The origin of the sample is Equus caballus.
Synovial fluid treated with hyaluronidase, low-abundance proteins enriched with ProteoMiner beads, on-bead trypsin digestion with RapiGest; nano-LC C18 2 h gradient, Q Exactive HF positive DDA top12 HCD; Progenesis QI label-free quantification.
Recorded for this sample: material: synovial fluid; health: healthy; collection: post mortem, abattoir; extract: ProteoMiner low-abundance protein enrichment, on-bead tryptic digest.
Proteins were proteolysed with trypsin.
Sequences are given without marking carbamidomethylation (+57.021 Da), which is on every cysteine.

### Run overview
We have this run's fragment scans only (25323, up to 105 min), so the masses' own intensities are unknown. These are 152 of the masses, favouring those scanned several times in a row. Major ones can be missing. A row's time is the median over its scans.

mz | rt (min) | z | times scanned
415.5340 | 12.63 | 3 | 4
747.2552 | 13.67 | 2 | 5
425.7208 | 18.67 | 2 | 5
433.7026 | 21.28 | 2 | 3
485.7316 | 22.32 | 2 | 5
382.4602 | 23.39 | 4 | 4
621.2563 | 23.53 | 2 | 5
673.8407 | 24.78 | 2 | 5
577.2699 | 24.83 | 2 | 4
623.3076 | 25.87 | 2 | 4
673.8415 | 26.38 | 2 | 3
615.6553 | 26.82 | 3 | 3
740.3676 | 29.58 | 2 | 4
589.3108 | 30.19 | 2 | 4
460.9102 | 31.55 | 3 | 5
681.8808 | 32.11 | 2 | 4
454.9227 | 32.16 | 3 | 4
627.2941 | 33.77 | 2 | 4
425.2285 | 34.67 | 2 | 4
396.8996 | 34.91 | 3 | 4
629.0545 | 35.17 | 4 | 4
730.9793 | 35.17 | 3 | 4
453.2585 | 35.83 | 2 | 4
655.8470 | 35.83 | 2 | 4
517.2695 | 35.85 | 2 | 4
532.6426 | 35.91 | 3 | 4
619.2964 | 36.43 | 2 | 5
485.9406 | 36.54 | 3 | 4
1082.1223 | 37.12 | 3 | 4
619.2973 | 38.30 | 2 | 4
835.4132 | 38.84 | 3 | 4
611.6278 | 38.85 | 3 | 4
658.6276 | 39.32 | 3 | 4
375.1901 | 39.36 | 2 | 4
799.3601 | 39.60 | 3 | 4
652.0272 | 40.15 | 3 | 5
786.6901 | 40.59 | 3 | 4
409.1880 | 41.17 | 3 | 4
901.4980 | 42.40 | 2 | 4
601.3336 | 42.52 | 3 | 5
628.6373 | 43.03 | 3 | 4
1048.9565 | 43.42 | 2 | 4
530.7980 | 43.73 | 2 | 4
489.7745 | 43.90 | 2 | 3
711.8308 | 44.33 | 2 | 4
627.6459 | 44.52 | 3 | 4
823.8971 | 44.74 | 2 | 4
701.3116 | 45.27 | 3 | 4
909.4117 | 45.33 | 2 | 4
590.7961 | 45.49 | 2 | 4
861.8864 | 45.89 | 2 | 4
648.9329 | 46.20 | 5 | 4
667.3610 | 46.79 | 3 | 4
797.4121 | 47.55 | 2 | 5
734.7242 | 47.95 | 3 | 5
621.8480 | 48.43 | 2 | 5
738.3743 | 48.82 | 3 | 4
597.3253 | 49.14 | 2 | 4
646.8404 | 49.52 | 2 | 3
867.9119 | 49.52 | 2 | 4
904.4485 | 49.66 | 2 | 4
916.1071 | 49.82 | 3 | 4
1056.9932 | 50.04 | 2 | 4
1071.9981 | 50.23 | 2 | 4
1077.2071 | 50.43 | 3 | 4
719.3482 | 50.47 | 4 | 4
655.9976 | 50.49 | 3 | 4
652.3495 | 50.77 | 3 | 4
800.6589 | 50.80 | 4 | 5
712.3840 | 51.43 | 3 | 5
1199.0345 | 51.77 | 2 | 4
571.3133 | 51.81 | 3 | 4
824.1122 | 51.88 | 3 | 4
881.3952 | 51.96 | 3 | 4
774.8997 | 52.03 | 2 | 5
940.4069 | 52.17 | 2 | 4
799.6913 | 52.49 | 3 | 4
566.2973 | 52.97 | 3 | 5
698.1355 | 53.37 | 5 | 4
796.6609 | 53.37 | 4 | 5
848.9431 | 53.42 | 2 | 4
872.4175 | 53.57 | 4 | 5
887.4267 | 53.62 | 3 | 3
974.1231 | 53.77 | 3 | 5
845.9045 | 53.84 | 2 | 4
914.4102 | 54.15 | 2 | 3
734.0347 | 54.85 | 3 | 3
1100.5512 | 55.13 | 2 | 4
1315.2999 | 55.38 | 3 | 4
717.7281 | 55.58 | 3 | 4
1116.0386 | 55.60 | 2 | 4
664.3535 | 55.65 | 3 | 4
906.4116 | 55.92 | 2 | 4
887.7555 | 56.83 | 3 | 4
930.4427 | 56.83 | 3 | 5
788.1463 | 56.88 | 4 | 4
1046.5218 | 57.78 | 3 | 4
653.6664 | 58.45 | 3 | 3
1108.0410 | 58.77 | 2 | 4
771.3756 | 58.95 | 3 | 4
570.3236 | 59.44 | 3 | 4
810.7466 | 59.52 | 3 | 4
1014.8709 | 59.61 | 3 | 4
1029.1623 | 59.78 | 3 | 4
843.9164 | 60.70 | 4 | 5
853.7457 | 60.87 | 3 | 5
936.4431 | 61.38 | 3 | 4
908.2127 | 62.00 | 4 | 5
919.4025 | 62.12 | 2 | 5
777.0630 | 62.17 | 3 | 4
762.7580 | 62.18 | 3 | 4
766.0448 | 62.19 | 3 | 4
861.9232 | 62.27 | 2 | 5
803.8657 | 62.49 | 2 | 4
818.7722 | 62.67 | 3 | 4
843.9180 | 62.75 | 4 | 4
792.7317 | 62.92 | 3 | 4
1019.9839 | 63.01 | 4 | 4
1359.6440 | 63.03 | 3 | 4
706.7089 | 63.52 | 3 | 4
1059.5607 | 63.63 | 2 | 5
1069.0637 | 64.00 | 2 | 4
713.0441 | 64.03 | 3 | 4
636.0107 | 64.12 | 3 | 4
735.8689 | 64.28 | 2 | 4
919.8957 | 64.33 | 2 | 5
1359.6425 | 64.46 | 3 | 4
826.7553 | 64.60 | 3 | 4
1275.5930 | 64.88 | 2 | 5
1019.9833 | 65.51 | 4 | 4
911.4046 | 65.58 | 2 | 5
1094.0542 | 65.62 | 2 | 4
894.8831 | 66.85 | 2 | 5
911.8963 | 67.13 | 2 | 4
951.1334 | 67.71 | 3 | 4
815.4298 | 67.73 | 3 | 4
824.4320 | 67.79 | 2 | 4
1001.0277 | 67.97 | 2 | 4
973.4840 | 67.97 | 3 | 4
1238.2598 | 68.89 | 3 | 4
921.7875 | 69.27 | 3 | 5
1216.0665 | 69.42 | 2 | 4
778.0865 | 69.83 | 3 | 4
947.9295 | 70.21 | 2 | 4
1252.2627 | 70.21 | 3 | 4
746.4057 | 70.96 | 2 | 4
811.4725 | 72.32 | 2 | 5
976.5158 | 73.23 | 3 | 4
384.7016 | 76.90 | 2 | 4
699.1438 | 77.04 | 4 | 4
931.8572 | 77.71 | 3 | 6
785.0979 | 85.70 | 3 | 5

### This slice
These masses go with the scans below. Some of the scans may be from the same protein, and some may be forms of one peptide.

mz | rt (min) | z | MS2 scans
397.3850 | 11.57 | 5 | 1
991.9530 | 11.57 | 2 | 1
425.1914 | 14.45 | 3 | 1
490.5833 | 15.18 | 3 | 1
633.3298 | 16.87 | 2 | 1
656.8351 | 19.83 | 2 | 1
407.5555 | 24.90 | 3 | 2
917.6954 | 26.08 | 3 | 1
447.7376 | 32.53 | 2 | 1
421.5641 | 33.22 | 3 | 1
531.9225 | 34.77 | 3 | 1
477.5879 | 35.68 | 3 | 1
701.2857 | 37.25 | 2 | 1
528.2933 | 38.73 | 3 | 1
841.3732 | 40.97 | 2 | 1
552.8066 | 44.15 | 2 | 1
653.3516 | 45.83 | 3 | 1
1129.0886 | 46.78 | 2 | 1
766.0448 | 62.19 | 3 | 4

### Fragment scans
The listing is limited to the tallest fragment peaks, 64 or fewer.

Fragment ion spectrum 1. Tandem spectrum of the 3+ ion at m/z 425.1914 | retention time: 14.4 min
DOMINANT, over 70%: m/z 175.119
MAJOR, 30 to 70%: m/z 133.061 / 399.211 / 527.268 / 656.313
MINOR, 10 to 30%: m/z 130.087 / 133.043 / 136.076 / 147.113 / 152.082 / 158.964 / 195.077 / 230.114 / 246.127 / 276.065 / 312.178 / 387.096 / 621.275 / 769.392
Ions assigned:
mz,ion
175.119,y1 +R
312.178,y2 +H
399.211,y3 +S
527.268,y4 +Q
656.313,y5 +E
769.392,y6 +L
230.114,b2 +TQ
276.065,internal DC
133.043,imm. C(cam)
Candidates, best first:
#1 TQDCLEQSHR - 0.99
Source protein: Coagulation factor VII (F7, F7ABW7)

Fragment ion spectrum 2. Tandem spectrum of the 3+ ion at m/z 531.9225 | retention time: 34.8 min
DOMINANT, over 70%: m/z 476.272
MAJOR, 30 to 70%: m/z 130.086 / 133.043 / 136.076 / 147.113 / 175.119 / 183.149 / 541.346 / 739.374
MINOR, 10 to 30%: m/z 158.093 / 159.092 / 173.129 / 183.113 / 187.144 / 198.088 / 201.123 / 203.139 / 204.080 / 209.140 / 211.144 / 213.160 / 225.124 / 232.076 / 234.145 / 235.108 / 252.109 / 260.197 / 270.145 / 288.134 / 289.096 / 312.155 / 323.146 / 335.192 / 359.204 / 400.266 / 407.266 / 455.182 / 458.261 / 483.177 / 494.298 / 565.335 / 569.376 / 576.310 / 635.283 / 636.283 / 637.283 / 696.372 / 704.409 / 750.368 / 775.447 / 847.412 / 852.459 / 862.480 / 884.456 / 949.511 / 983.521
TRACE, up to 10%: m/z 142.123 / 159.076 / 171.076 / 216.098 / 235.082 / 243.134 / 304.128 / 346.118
Ions assigned:
mz,ion
147.113,y1 +K
260.197,y2 +L
407.266,y3 +F
494.298,y4 +S
565.335,y5 +A
696.372,y6 +M
884.456,y8 +ST
983.521,y9 +V
289.096,b3 +GAC
130.086,y1-NH3
133.043,imm. C(cam)
Candidates, best first:
#1 GACANHVSTMASFLK - 0.99
Source protein: Drebrin-like protein (DBNL, A0A5F5PJ10)

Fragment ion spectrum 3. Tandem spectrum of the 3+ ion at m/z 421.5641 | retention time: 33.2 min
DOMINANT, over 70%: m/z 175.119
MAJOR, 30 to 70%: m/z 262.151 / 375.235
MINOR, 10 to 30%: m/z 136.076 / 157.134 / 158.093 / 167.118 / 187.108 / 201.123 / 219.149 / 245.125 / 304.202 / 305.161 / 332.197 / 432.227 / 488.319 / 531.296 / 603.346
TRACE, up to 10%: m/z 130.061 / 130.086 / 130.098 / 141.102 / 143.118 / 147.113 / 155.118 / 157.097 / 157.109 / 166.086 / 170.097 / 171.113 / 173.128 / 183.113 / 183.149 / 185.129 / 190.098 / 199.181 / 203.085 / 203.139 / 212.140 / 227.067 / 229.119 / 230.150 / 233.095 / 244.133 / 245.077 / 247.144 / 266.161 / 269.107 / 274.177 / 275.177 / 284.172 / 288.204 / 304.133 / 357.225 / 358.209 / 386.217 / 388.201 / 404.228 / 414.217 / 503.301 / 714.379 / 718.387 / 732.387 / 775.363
Ions assigned:
mz,ion
175.119,y1 +R
262.151,y2 +S
375.235,y3 +I
488.319,y4 +I
603.346,y5 +D
732.387,y6 +E
230.150,b2 +KT
432.227,b4 +MA
531.296,b5 +V
775.363,b7 +ED
157.109,y1-H2O
158.093,y1-NH3
245.125,y2-NH3
357.225,y3-H2O
358.209,y3-NH3
714.379,y6-H2O
212.140,b2-H2O
414.217,b4-H2O
503.301,a5
143.118,internal AV-CO
171.113,internal AV
173.128,internal IS-CO
183.113,internal IS-H2O
201.123,internal IS
203.085,internal MA
227.067,internal ED-H2O
229.119,internal VE
233.095,internal TM
245.077,internal ED
304.133,internal TMA
Candidates, best first:
#1 KTMAVEDIISR - 0.99
Source protein: Complement C8 alpha chain (C8A, A0A5F5PQS3)

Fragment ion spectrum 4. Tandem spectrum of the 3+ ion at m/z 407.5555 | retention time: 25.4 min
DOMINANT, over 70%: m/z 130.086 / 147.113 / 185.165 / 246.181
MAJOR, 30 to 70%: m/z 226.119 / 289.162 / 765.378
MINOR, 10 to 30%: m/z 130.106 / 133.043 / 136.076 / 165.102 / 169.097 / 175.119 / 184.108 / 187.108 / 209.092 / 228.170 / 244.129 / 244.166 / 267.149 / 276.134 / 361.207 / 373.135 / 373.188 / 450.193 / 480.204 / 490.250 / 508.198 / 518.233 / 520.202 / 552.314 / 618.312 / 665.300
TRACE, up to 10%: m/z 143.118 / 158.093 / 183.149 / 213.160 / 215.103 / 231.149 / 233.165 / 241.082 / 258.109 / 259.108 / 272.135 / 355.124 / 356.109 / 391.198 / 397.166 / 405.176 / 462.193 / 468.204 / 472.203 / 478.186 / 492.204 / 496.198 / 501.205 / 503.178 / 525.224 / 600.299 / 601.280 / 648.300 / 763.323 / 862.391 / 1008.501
Ions assigned:
mz,ion
147.113,y1 +K
246.181,y2 +V
361.207,y3 +D
490.250,y4 +E
618.312,y5 +Q
765.378,y6 +F
1008.501,y8 +DK
213.160,b2 +LV
130.086,y1-NH3
228.170,y2-H2O
600.299,y5-H2O
601.280,y5-NH3
185.165,a2
187.108,internal VD-CO
215.103,internal VD
244.129,internal DK
258.109,internal QE
276.134,internal FQ
355.124,internal QED-H2O
373.135,internal QED
391.198,internal DKF
405.176,internal FQE
472.203,internal QEDV
520.202,internal FQED
Candidates, best first:
#1 LVDKFQEDVK - 0.99
Source protein: Serpin family A member 1 (SERPINA1, A0A5F5PRE7)

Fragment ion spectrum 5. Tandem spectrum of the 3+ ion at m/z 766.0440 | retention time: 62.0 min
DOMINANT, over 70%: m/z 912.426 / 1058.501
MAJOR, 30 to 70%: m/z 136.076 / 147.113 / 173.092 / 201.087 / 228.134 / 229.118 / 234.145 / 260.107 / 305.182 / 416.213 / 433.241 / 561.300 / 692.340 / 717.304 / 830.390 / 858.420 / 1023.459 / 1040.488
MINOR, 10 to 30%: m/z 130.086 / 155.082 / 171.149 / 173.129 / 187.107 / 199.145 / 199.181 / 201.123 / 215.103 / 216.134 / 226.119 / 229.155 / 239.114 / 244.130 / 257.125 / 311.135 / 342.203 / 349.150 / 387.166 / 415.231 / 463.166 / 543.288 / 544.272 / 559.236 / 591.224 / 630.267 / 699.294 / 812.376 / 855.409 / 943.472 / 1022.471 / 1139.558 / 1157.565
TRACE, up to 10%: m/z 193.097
Ions assigned:
mz,ion
147.113,y1 +K
234.145,y2 +S
305.182,y3 +A
433.241,y4 +Q
561.300,y5 +Q
692.340,y6 +M
855.409,y7 +Y
912.426,y8 +G
1040.488,y9 +Q
1139.558,y10 +V
201.087,b2 +AE
559.236,b5 +DKD
630.267,b6 +A
717.304,b7 +S
830.390,b8 +L
943.472,b9 +L
1058.501,b10 +D
1157.565,b11 +V
130.086,y1-NH3
216.134,y2-H2O
415.231,y4-H2O
416.213,y4-NH3
543.288,y5-H2O
544.272,y5-NH3
1022.471,y9-H2O
1023.459,y9-NH3
699.294,b7-H2O
812.376,b8-H2O
173.092,a2
171.149,internal VV-CO
173.129,internal SL-CO
187.107,internal DV-CO
199.145,internal VV
201.123,internal SL
215.103,internal DV
228.134,internal VQ
229.118,internal LD
244.130,internal DK
257.125,internal QQ
260.107,internal MQ
342.203,internal LLD
349.150,internal QGY
136.076,imm. Y
Candidates, best first:
#1 AEDKDASLLDVVQGYMQQASK - 0.99
Source protein: Apolipoprotein C-III (APOC3, P0DN28)

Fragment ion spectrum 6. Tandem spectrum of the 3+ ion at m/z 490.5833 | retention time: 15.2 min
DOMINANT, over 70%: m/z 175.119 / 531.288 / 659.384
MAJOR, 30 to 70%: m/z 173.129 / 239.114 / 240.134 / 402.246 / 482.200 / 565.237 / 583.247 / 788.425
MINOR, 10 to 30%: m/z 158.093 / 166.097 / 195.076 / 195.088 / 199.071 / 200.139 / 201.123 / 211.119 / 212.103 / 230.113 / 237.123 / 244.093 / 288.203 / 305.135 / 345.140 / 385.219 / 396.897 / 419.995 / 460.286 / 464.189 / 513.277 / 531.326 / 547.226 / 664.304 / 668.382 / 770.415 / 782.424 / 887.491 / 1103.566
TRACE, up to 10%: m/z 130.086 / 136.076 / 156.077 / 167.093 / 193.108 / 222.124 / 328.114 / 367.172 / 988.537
Ions assigned:
mz,ion
175.119,y1 +R
288.203,y2 +L
402.246,y3 +N
531.288,y4 +E
659.384,y5 +K
788.425,y6 +E
887.491,y7 +V
988.537,y8 +T
1103.566,y9 +D
239.114,b2 +HT
367.172,b3 +Q
482.200,b4 +D
583.247,b5 +T
158.093,y1-NH3
385.219,y3-NH3
513.277,y4-H2O
770.415,y6-H2O
464.189,b4-H2O
565.237,b5-H2O
664.304,b6-H2O
211.119,a2
173.129,internal TV-CO
201.123,internal TV
212.103,internal TQ-H2O
230.113,internal TQ
244.093,internal QD
345.140,internal TQD
Candidates, best first:
#1 HTQDTVEKENLR - 0.99
Source protein: Proto-oncogene vav (VAV1, F6VK33)

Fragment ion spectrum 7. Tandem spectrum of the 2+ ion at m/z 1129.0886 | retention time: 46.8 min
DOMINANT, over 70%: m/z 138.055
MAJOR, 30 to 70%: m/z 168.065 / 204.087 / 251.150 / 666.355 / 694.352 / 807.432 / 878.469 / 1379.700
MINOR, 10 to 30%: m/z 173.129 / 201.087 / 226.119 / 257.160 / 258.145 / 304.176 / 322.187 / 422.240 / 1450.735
Ions assigned:
mz,ion
422.240,y3 +FQK
1379.700,y13
1450.735,y14 +A
201.087,b2 +AE
694.352,b7
807.432,b8 +L
878.469,b9 +A
257.160,y2-H2O
258.145,y2-NH3
666.355,a7
226.119,internal PQ
251.150,internal LH
322.187,internal ALH
Candidates, best first:
#1 AEATALHLAPQGTAMIASTFQK - 0.60
#2 none of these - 0.40
Source protein: TNF receptor associated factor 2 (TRAF2, A0A9L0R9Q4), if the peptide is right

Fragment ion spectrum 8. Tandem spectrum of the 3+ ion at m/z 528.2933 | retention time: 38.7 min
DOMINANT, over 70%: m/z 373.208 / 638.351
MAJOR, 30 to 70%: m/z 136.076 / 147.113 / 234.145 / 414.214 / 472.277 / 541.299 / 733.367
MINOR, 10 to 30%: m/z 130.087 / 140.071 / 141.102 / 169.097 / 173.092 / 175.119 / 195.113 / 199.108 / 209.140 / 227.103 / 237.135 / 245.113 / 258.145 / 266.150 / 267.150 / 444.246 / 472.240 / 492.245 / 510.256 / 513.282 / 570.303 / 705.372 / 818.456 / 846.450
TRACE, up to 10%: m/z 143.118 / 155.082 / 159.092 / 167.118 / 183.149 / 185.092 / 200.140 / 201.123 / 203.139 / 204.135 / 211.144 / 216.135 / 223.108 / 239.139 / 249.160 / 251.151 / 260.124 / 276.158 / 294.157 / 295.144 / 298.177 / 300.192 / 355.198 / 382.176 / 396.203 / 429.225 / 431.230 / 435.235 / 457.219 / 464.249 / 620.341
Ions assigned:
mz,ion
147.113,y1 +K
276.158,y2 +E
373.208,y3 +P
444.246,y4 +A
541.299,y5 +P
638.351,y6 +P
414.214,b3 +YLH
513.282,b4 +V
570.303,b5 +G
733.367,b6 +Y
846.450,b7 +I
130.087,y1-NH3
258.145,y2-H2O
355.198,y3-H2O
620.341,y6-H2O
396.203,b3-H2O
249.160,a2
705.372,a6
818.456,a7
141.102,internal PA-CO
167.118,internal PP-CO
169.097,internal PA
195.113,internal PP
199.108,internal PE-CO
209.140,internal HV-CO
227.103,internal PE
237.135,internal HV
251.151,internal LH
266.150,internal PPA
294.157,internal HVG
457.219,internal HVGY
492.245,internal PPAPE
136.076,imm. Y
Candidates, best first:
#1 YLHVGYIVPPAPEK - 0.99
Source protein: Sorting nexin-2 (SNX2, A0A9L0TKA0)

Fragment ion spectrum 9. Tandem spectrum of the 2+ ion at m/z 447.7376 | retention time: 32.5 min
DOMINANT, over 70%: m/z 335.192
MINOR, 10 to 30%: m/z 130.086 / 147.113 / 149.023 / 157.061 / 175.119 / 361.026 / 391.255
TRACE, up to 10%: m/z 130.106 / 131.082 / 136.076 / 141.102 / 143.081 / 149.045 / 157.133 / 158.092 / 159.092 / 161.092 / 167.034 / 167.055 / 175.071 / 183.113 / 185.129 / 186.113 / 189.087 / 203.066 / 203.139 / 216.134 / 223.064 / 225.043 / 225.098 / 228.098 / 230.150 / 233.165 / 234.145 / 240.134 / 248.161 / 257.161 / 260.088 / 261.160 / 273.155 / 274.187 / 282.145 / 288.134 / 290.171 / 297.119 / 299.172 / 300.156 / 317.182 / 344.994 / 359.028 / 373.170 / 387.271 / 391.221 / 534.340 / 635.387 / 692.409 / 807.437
Ions assigned:
mz,ion
175.119,y1 +R
274.187,y2 +V
387.271,y3 +L
534.340,y4 +F
635.387,y5 +T
692.409,y6 +G
807.437,y7 +D
203.066,b2 +SD
260.088,b3 +G
158.092,y1-NH3
257.161,y2-NH3
175.071,a2
Candidates, best first:
#1 SDGTFLVR - 0.90
Source protein: Proto-oncogene vav (VAV1, F6VK33)

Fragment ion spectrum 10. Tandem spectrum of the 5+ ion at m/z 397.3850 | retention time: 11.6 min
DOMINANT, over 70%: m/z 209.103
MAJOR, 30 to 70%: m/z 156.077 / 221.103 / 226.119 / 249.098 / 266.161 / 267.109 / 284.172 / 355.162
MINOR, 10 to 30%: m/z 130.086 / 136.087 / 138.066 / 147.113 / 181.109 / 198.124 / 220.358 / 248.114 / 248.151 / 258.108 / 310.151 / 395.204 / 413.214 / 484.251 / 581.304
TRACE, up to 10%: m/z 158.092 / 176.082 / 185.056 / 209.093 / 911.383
Ions assigned:
mz,ion
147.113,y1 +K
284.172,y2 +H
413.214,y3 +E
484.251,y4 +A
581.304,y5 +P
209.103,b2 +HA
310.151,b3 +T
911.383,b8
130.086,y1-NH3
266.161,y2-H2O
395.204,y3-H2O
181.109,a2
198.124,internal PQ-CO
226.119,internal PQ
249.098,internal EH-H2O
258.108,internal QE
267.109,internal EH
355.162,internal PQE
Candidates, best first:
#1 HATKDDNEHPQEPAEHK - 0.99
Source protein: Serpin family A member 1 (SERPINA1, A0A5F5PRE7)

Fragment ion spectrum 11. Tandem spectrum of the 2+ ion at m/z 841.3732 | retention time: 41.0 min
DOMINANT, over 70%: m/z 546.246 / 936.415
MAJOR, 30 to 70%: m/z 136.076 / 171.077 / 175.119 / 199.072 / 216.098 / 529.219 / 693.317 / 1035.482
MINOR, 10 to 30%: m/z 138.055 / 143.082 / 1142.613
Ions assigned:
mz,ion
175.119,y1 +R
546.246,y4 +PCN
693.317,y5 +F
936.415,y7 +GW
1035.482,y8 +V
216.098,b2 +NT
529.219,y4-NH3
199.072,b2-NH3
Candidates, best first:
#1 NTSTNEVGWFPCNR - 0.90
Source protein: Proto-oncogene vav (VAV1, F6VK33)

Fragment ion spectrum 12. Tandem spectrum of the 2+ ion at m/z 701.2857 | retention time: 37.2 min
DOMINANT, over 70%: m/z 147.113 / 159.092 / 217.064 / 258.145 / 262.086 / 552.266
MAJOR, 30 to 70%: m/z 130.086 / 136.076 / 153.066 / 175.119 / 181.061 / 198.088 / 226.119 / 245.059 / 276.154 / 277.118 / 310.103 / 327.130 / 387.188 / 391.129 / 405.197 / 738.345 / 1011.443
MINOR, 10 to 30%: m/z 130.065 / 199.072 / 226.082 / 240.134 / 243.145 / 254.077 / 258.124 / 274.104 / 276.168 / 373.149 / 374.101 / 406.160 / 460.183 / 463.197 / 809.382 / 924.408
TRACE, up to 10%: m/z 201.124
Ions assigned:
mz,ion
147.113,y1 +K
276.154,y2 +E
405.197,y3 +E
552.266,y4 +F
738.345,y5 +W
809.382,y6 +A
924.408,y7 +D
1011.443,y8 +S
262.086,b2 +M(+15.99)N
391.129,b3 +E
130.086,y1-NH3
258.145,y2-H2O
387.188,y3-H2O
198.088,b2-CH4SO
245.059,b2-NH3
327.130,b3-CH4SO
374.101,b3-NH3
258.124,internal AW
274.104,internal SDA
277.118,internal FE
373.149,internal DAW
406.160,internal FEE
460.183,internal SDAW
463.197,internal WFE
159.092,imm. W
Candidates, best first:
#1 M(+15.99)NESDAWFEEK - 0.99
Source protein: Sorting nexin-2 (SNX2, A0A9L0TKA0)

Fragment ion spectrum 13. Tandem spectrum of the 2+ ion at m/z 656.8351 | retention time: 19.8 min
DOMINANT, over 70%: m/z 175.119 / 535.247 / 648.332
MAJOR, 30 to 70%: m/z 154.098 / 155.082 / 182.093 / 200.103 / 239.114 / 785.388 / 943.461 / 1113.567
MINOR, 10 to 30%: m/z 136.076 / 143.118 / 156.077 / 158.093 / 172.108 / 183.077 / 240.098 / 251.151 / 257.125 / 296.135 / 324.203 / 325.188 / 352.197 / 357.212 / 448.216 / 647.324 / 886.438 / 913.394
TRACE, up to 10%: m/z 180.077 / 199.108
Ions assigned:
mz,ion
175.119,y1 +R
448.216,y4 +GSE
535.247,y5 +S
648.332,y6 +L
785.388,y7 +H
886.438,y8 +T
943.461,y9 +G
1113.567,y11 +GL
200.103,b2 +QA
257.125,b3 +G
158.093,y1-NH3
182.093,b2-H2O
183.077,b2-NH3
239.114,b3-H2O
240.098,b3-NH3
352.197,b4-H2O
647.324,b7-H2O
172.108,a2
251.151,internal HL
296.135,internal GTH
Candidates, best first:
#1 QAGLGTHLSGSER - 0.99
Source protein: Transforming growth factor-beta-induced protein ig-h3 (TGFBI, F6UMQ4)

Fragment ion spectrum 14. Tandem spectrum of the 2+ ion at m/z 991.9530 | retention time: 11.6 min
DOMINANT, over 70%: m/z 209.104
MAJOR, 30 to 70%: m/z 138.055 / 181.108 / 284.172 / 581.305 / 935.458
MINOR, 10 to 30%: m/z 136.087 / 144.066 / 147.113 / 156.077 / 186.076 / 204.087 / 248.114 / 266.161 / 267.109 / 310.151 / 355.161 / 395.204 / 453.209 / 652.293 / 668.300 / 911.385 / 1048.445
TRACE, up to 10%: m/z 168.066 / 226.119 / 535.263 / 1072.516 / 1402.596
The same neutral mass as scan 10, at another charge and at about the same time. Recurring here: that scan's b2, b3, b8, y1, y2 and y5.
Ions assigned:
mz,ion
147.113,y1 +K
284.172,y2 +H
581.305,y5 +PAE
935.458,y8 +PQE
1072.516,y9 +H
209.104,b2 +HA
310.151,b3 +T
668.300,b6 +KDD
911.385,b8 +NE
1048.445,b9 +H
1402.596,b12 +PQE
266.161,y2-H2O
395.204,y3-H2O
535.263,b5-H2O
181.108,a2
226.119,internal PQ
267.109,internal EH
355.161,internal PQE
652.293,internal PQEPAE
Candidates, best first:
#1 HATKDDNEHPQEPAEHK - 0.99
Source protein: Serpin family A member 1 (SERPINA1, A0A5F5PRE7)

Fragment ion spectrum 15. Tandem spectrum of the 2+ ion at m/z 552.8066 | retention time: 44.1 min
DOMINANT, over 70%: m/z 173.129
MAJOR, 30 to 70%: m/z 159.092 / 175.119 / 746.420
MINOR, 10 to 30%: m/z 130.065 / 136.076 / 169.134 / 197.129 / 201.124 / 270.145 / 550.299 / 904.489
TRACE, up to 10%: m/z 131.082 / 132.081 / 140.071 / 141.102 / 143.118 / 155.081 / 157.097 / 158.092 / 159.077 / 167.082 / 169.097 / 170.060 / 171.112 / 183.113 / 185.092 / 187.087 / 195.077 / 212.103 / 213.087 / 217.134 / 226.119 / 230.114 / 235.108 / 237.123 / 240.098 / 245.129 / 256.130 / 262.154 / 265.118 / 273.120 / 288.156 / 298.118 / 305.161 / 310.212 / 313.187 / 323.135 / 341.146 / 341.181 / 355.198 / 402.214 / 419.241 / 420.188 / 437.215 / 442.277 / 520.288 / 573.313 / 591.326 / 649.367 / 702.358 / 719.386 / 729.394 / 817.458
Ions assigned:
mz,ion
175.119,y1 +R
437.215,y3 +FD
550.299,y4 +I
649.367,y5 +V
746.420,y6 +P
817.458,y7 +A
904.489,y8 +S
201.124,b2 +SL
288.156,b3 +S
158.092,y1-NH3
273.120,y2-NH3
420.188,y3-NH3
729.394,y6-NH3
183.113,b2-H2O
270.145,b3-H2O
341.181,b4-H2O
173.129,a2
131.082,internal SA-CO
141.102,internal AP-CO
159.077,internal SA
169.097,internal AP
169.134,internal PV-CO
197.129,internal PV
256.130,internal SAP
310.212,internal PVI
355.198,internal SAPV
Candidates, best first:
#1 SLSAPVIFDR - 0.99
Source protein: Sorting nexin-2 (SNX2, A0A9L0TKA0)

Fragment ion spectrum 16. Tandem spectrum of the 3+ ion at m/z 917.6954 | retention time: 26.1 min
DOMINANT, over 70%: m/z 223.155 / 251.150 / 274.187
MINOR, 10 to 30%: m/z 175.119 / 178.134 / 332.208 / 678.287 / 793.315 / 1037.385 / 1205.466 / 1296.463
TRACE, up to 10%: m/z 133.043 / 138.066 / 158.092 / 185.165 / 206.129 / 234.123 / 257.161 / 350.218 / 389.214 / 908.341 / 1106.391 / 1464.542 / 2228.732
Ions assigned:
mz,ion
175.119,y1 +R
274.187,y2 +V
389.214,y3 +D
678.287,y5 +CE
793.315,y6 +D
908.341,y7 +D
1037.385,y8 +E
1296.463,y11 +GSD
251.150,b2 +HL
350.218,b3 +V
158.092,y1-NH3
257.161,y2-NH3
332.208,b3-H2O
223.155,a2
133.043,imm. C(cam)
Candidates, best first:
#1 HLVCNGDRDCLDGSDEDDCEDVR - 0.90
Source protein: Complement C8 alpha chain (C8A, A0A5F5PQS3)

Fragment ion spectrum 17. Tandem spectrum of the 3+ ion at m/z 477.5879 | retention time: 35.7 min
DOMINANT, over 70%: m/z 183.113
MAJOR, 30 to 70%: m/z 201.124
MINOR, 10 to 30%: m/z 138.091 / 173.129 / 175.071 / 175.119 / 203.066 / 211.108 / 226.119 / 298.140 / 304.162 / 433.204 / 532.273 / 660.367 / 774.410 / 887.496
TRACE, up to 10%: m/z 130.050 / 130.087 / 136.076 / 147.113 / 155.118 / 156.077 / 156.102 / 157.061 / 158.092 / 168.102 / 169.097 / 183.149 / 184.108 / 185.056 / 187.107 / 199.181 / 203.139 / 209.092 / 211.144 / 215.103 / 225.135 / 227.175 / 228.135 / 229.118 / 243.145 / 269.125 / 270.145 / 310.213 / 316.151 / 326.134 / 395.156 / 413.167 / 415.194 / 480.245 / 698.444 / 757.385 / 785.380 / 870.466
Ions assigned:
mz,ion
175.119,y1 +R
304.162,y2 +E
433.204,y3 +E
532.273,y4 +V
660.367,y5 +K
774.410,y6 +N
887.496,y7 +L
229.118,b2 +EV
158.092,y1-NH3
415.194,y3-H2O
757.385,y6-NH3
870.466,y7-NH3
211.108,b2-H2O
326.134,b3-H2O
413.167,b4-H2O
201.124,a2
316.151,a3
175.071,internal DS-CO
185.056,internal DS-H2O
187.107,internal VD-CO
199.181,internal LL-CO
203.066,internal DS
215.103,internal VD
227.175,internal LL
228.135,internal LN
243.145,internal NK
Candidates, best first:
#1 EVDSLLNKVEER - 0.99
Source protein: Spermine synthase (SMS, A0A9L0R8D9)

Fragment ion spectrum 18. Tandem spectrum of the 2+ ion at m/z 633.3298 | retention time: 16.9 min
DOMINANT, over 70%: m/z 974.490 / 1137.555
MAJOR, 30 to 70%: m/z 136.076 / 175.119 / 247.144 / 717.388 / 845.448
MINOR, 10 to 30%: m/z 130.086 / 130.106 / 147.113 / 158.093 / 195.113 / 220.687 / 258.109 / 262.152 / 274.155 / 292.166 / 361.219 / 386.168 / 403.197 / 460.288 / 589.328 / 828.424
Ions assigned:
mz,ion
175.119,y1 +R
262.152,y2 +S
361.219,y3 +V
460.288,y4 +V
589.328,y5 +E
717.388,y6 +Q
845.448,y7 +Q
974.490,y8 +E
1137.555,y9 +Y
292.166,b2 +KY
158.093,y1-NH3
828.424,y7-NH3
274.155,b2-H2O
403.197,b3-H2O
258.109,internal EQ
386.168,internal EQQ
136.076,imm. Y
Candidates, best first:
#1 KYEQQEVVSR - 0.99
Source protein: Drebrin-like protein (DBNL, A0A5F5PJ10)

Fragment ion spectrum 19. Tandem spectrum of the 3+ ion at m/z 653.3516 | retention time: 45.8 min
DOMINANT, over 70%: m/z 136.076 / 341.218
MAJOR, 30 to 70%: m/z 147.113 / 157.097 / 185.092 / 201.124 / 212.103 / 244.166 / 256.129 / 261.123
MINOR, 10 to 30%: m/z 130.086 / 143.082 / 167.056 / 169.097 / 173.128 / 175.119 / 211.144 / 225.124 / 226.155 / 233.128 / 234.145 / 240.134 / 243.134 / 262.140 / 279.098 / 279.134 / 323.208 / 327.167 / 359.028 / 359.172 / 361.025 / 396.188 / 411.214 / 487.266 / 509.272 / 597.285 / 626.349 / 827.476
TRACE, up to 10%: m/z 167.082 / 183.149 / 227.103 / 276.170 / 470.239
Ions assigned:
mz,ion
147.113,y1 +K
244.166,y2 +P
341.218,y3 +P
827.476,y7
185.092,b2 +SP
256.129,b3 +A
327.167,b4 +A
626.349,b7 +SIV
130.086,y1-NH3
226.155,y2-H2O
323.208,y3-H2O
167.082,b2-H2O
396.188,b5-H2O
509.272,b6-H2O
157.097,a2
143.082,internal AA
169.097,internal PA
173.128,internal SI-CO
201.124,internal SI
212.103,internal NP
240.134,internal PAA
276.170,internal FK
279.098,internal YD
359.172,internal PNF
487.266,internal PNFK
136.076,imm. Y
Candidates, best first:
#1 SPAASIVYDLNPNFKPPK - 0.90
Source protein: Asparagine--tRNA ligase, cytoplasmic (NARS1, A0A3Q2GV25)

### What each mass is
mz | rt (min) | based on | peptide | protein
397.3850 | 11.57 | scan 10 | HATKDDNEHPQEPAEHK | SERPINA1
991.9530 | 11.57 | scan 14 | HATKDDNEHPQEPAEHK | SERPINA1
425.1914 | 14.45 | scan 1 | TQDCLEQSHR | Coagulation factor VII (F7ABW7)
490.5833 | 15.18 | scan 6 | HTQDTVEKENLR | VAV1
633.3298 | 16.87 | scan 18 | KYEQQEVVSR | DBNL
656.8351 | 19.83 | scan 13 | QAGLGTHLSGSER | TGFBI
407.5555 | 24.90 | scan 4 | LVDKFQEDVK | SERPINA1
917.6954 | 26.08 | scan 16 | HLVCNGDRDCLDGSDEDDCEDVR | C8A
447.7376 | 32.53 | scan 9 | SDGTFLVR | VAV1
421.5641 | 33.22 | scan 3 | KTMAVEDIISR | C8A
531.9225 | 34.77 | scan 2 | GACANHVSTMASFLK | DBNL
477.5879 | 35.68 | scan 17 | EVDSLLNKVEER | SMS
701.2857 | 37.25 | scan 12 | M(+15.99)NESDAWFEEK | SNX2
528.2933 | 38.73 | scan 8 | YLHVGYIVPPAPEK | SNX2
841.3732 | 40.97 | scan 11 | NTSTNEVGWFPCNR | VAV1
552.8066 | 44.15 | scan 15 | SLSAPVIFDR | SNX2
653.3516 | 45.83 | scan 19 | SPAASIVYDLNPNFKPPK | NARS1
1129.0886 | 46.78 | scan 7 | AEATALHLAPQGTAMIASTFQK (uncertain) | TRAF2, if the peptide is right
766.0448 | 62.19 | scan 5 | AEDKDASLLDVVQGYMQQASK | APOC3

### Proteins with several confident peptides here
- Scans 2 and 18: 2 peptides of Drebrin-like protein (DBNL, A0A5F5PJ10). These scans cover residues 231-245 and 373-382 of its 565 residues.
- Scans 3 and 16: 2 peptides of Complement C8 alpha chain (C8A, A0A5F5PQS3). These scans cover residues 115-137 and 417-427 of its 589 residues.
- Scans 4, 10 and 14: 2 peptides of Serpin family A member 1 (SERPINA1, A0A5F5PRE7). These scans cover residues 36-52 and 153-162 of its 462 residues.
- Scans 6, 9 and 11: 3 peptides of Proto-oncogene vav (VAV1, F6VK33). These scans cover residues 346-357, 641-654 and 689-696 of its 845 residues.
- Scans 8, 12 and 15: 3 peptides of Sorting nexin-2 (SNX2, A0A9L0TKA0). These scans cover residues 116-125, 197-210 and 298-308 of its 525 residues.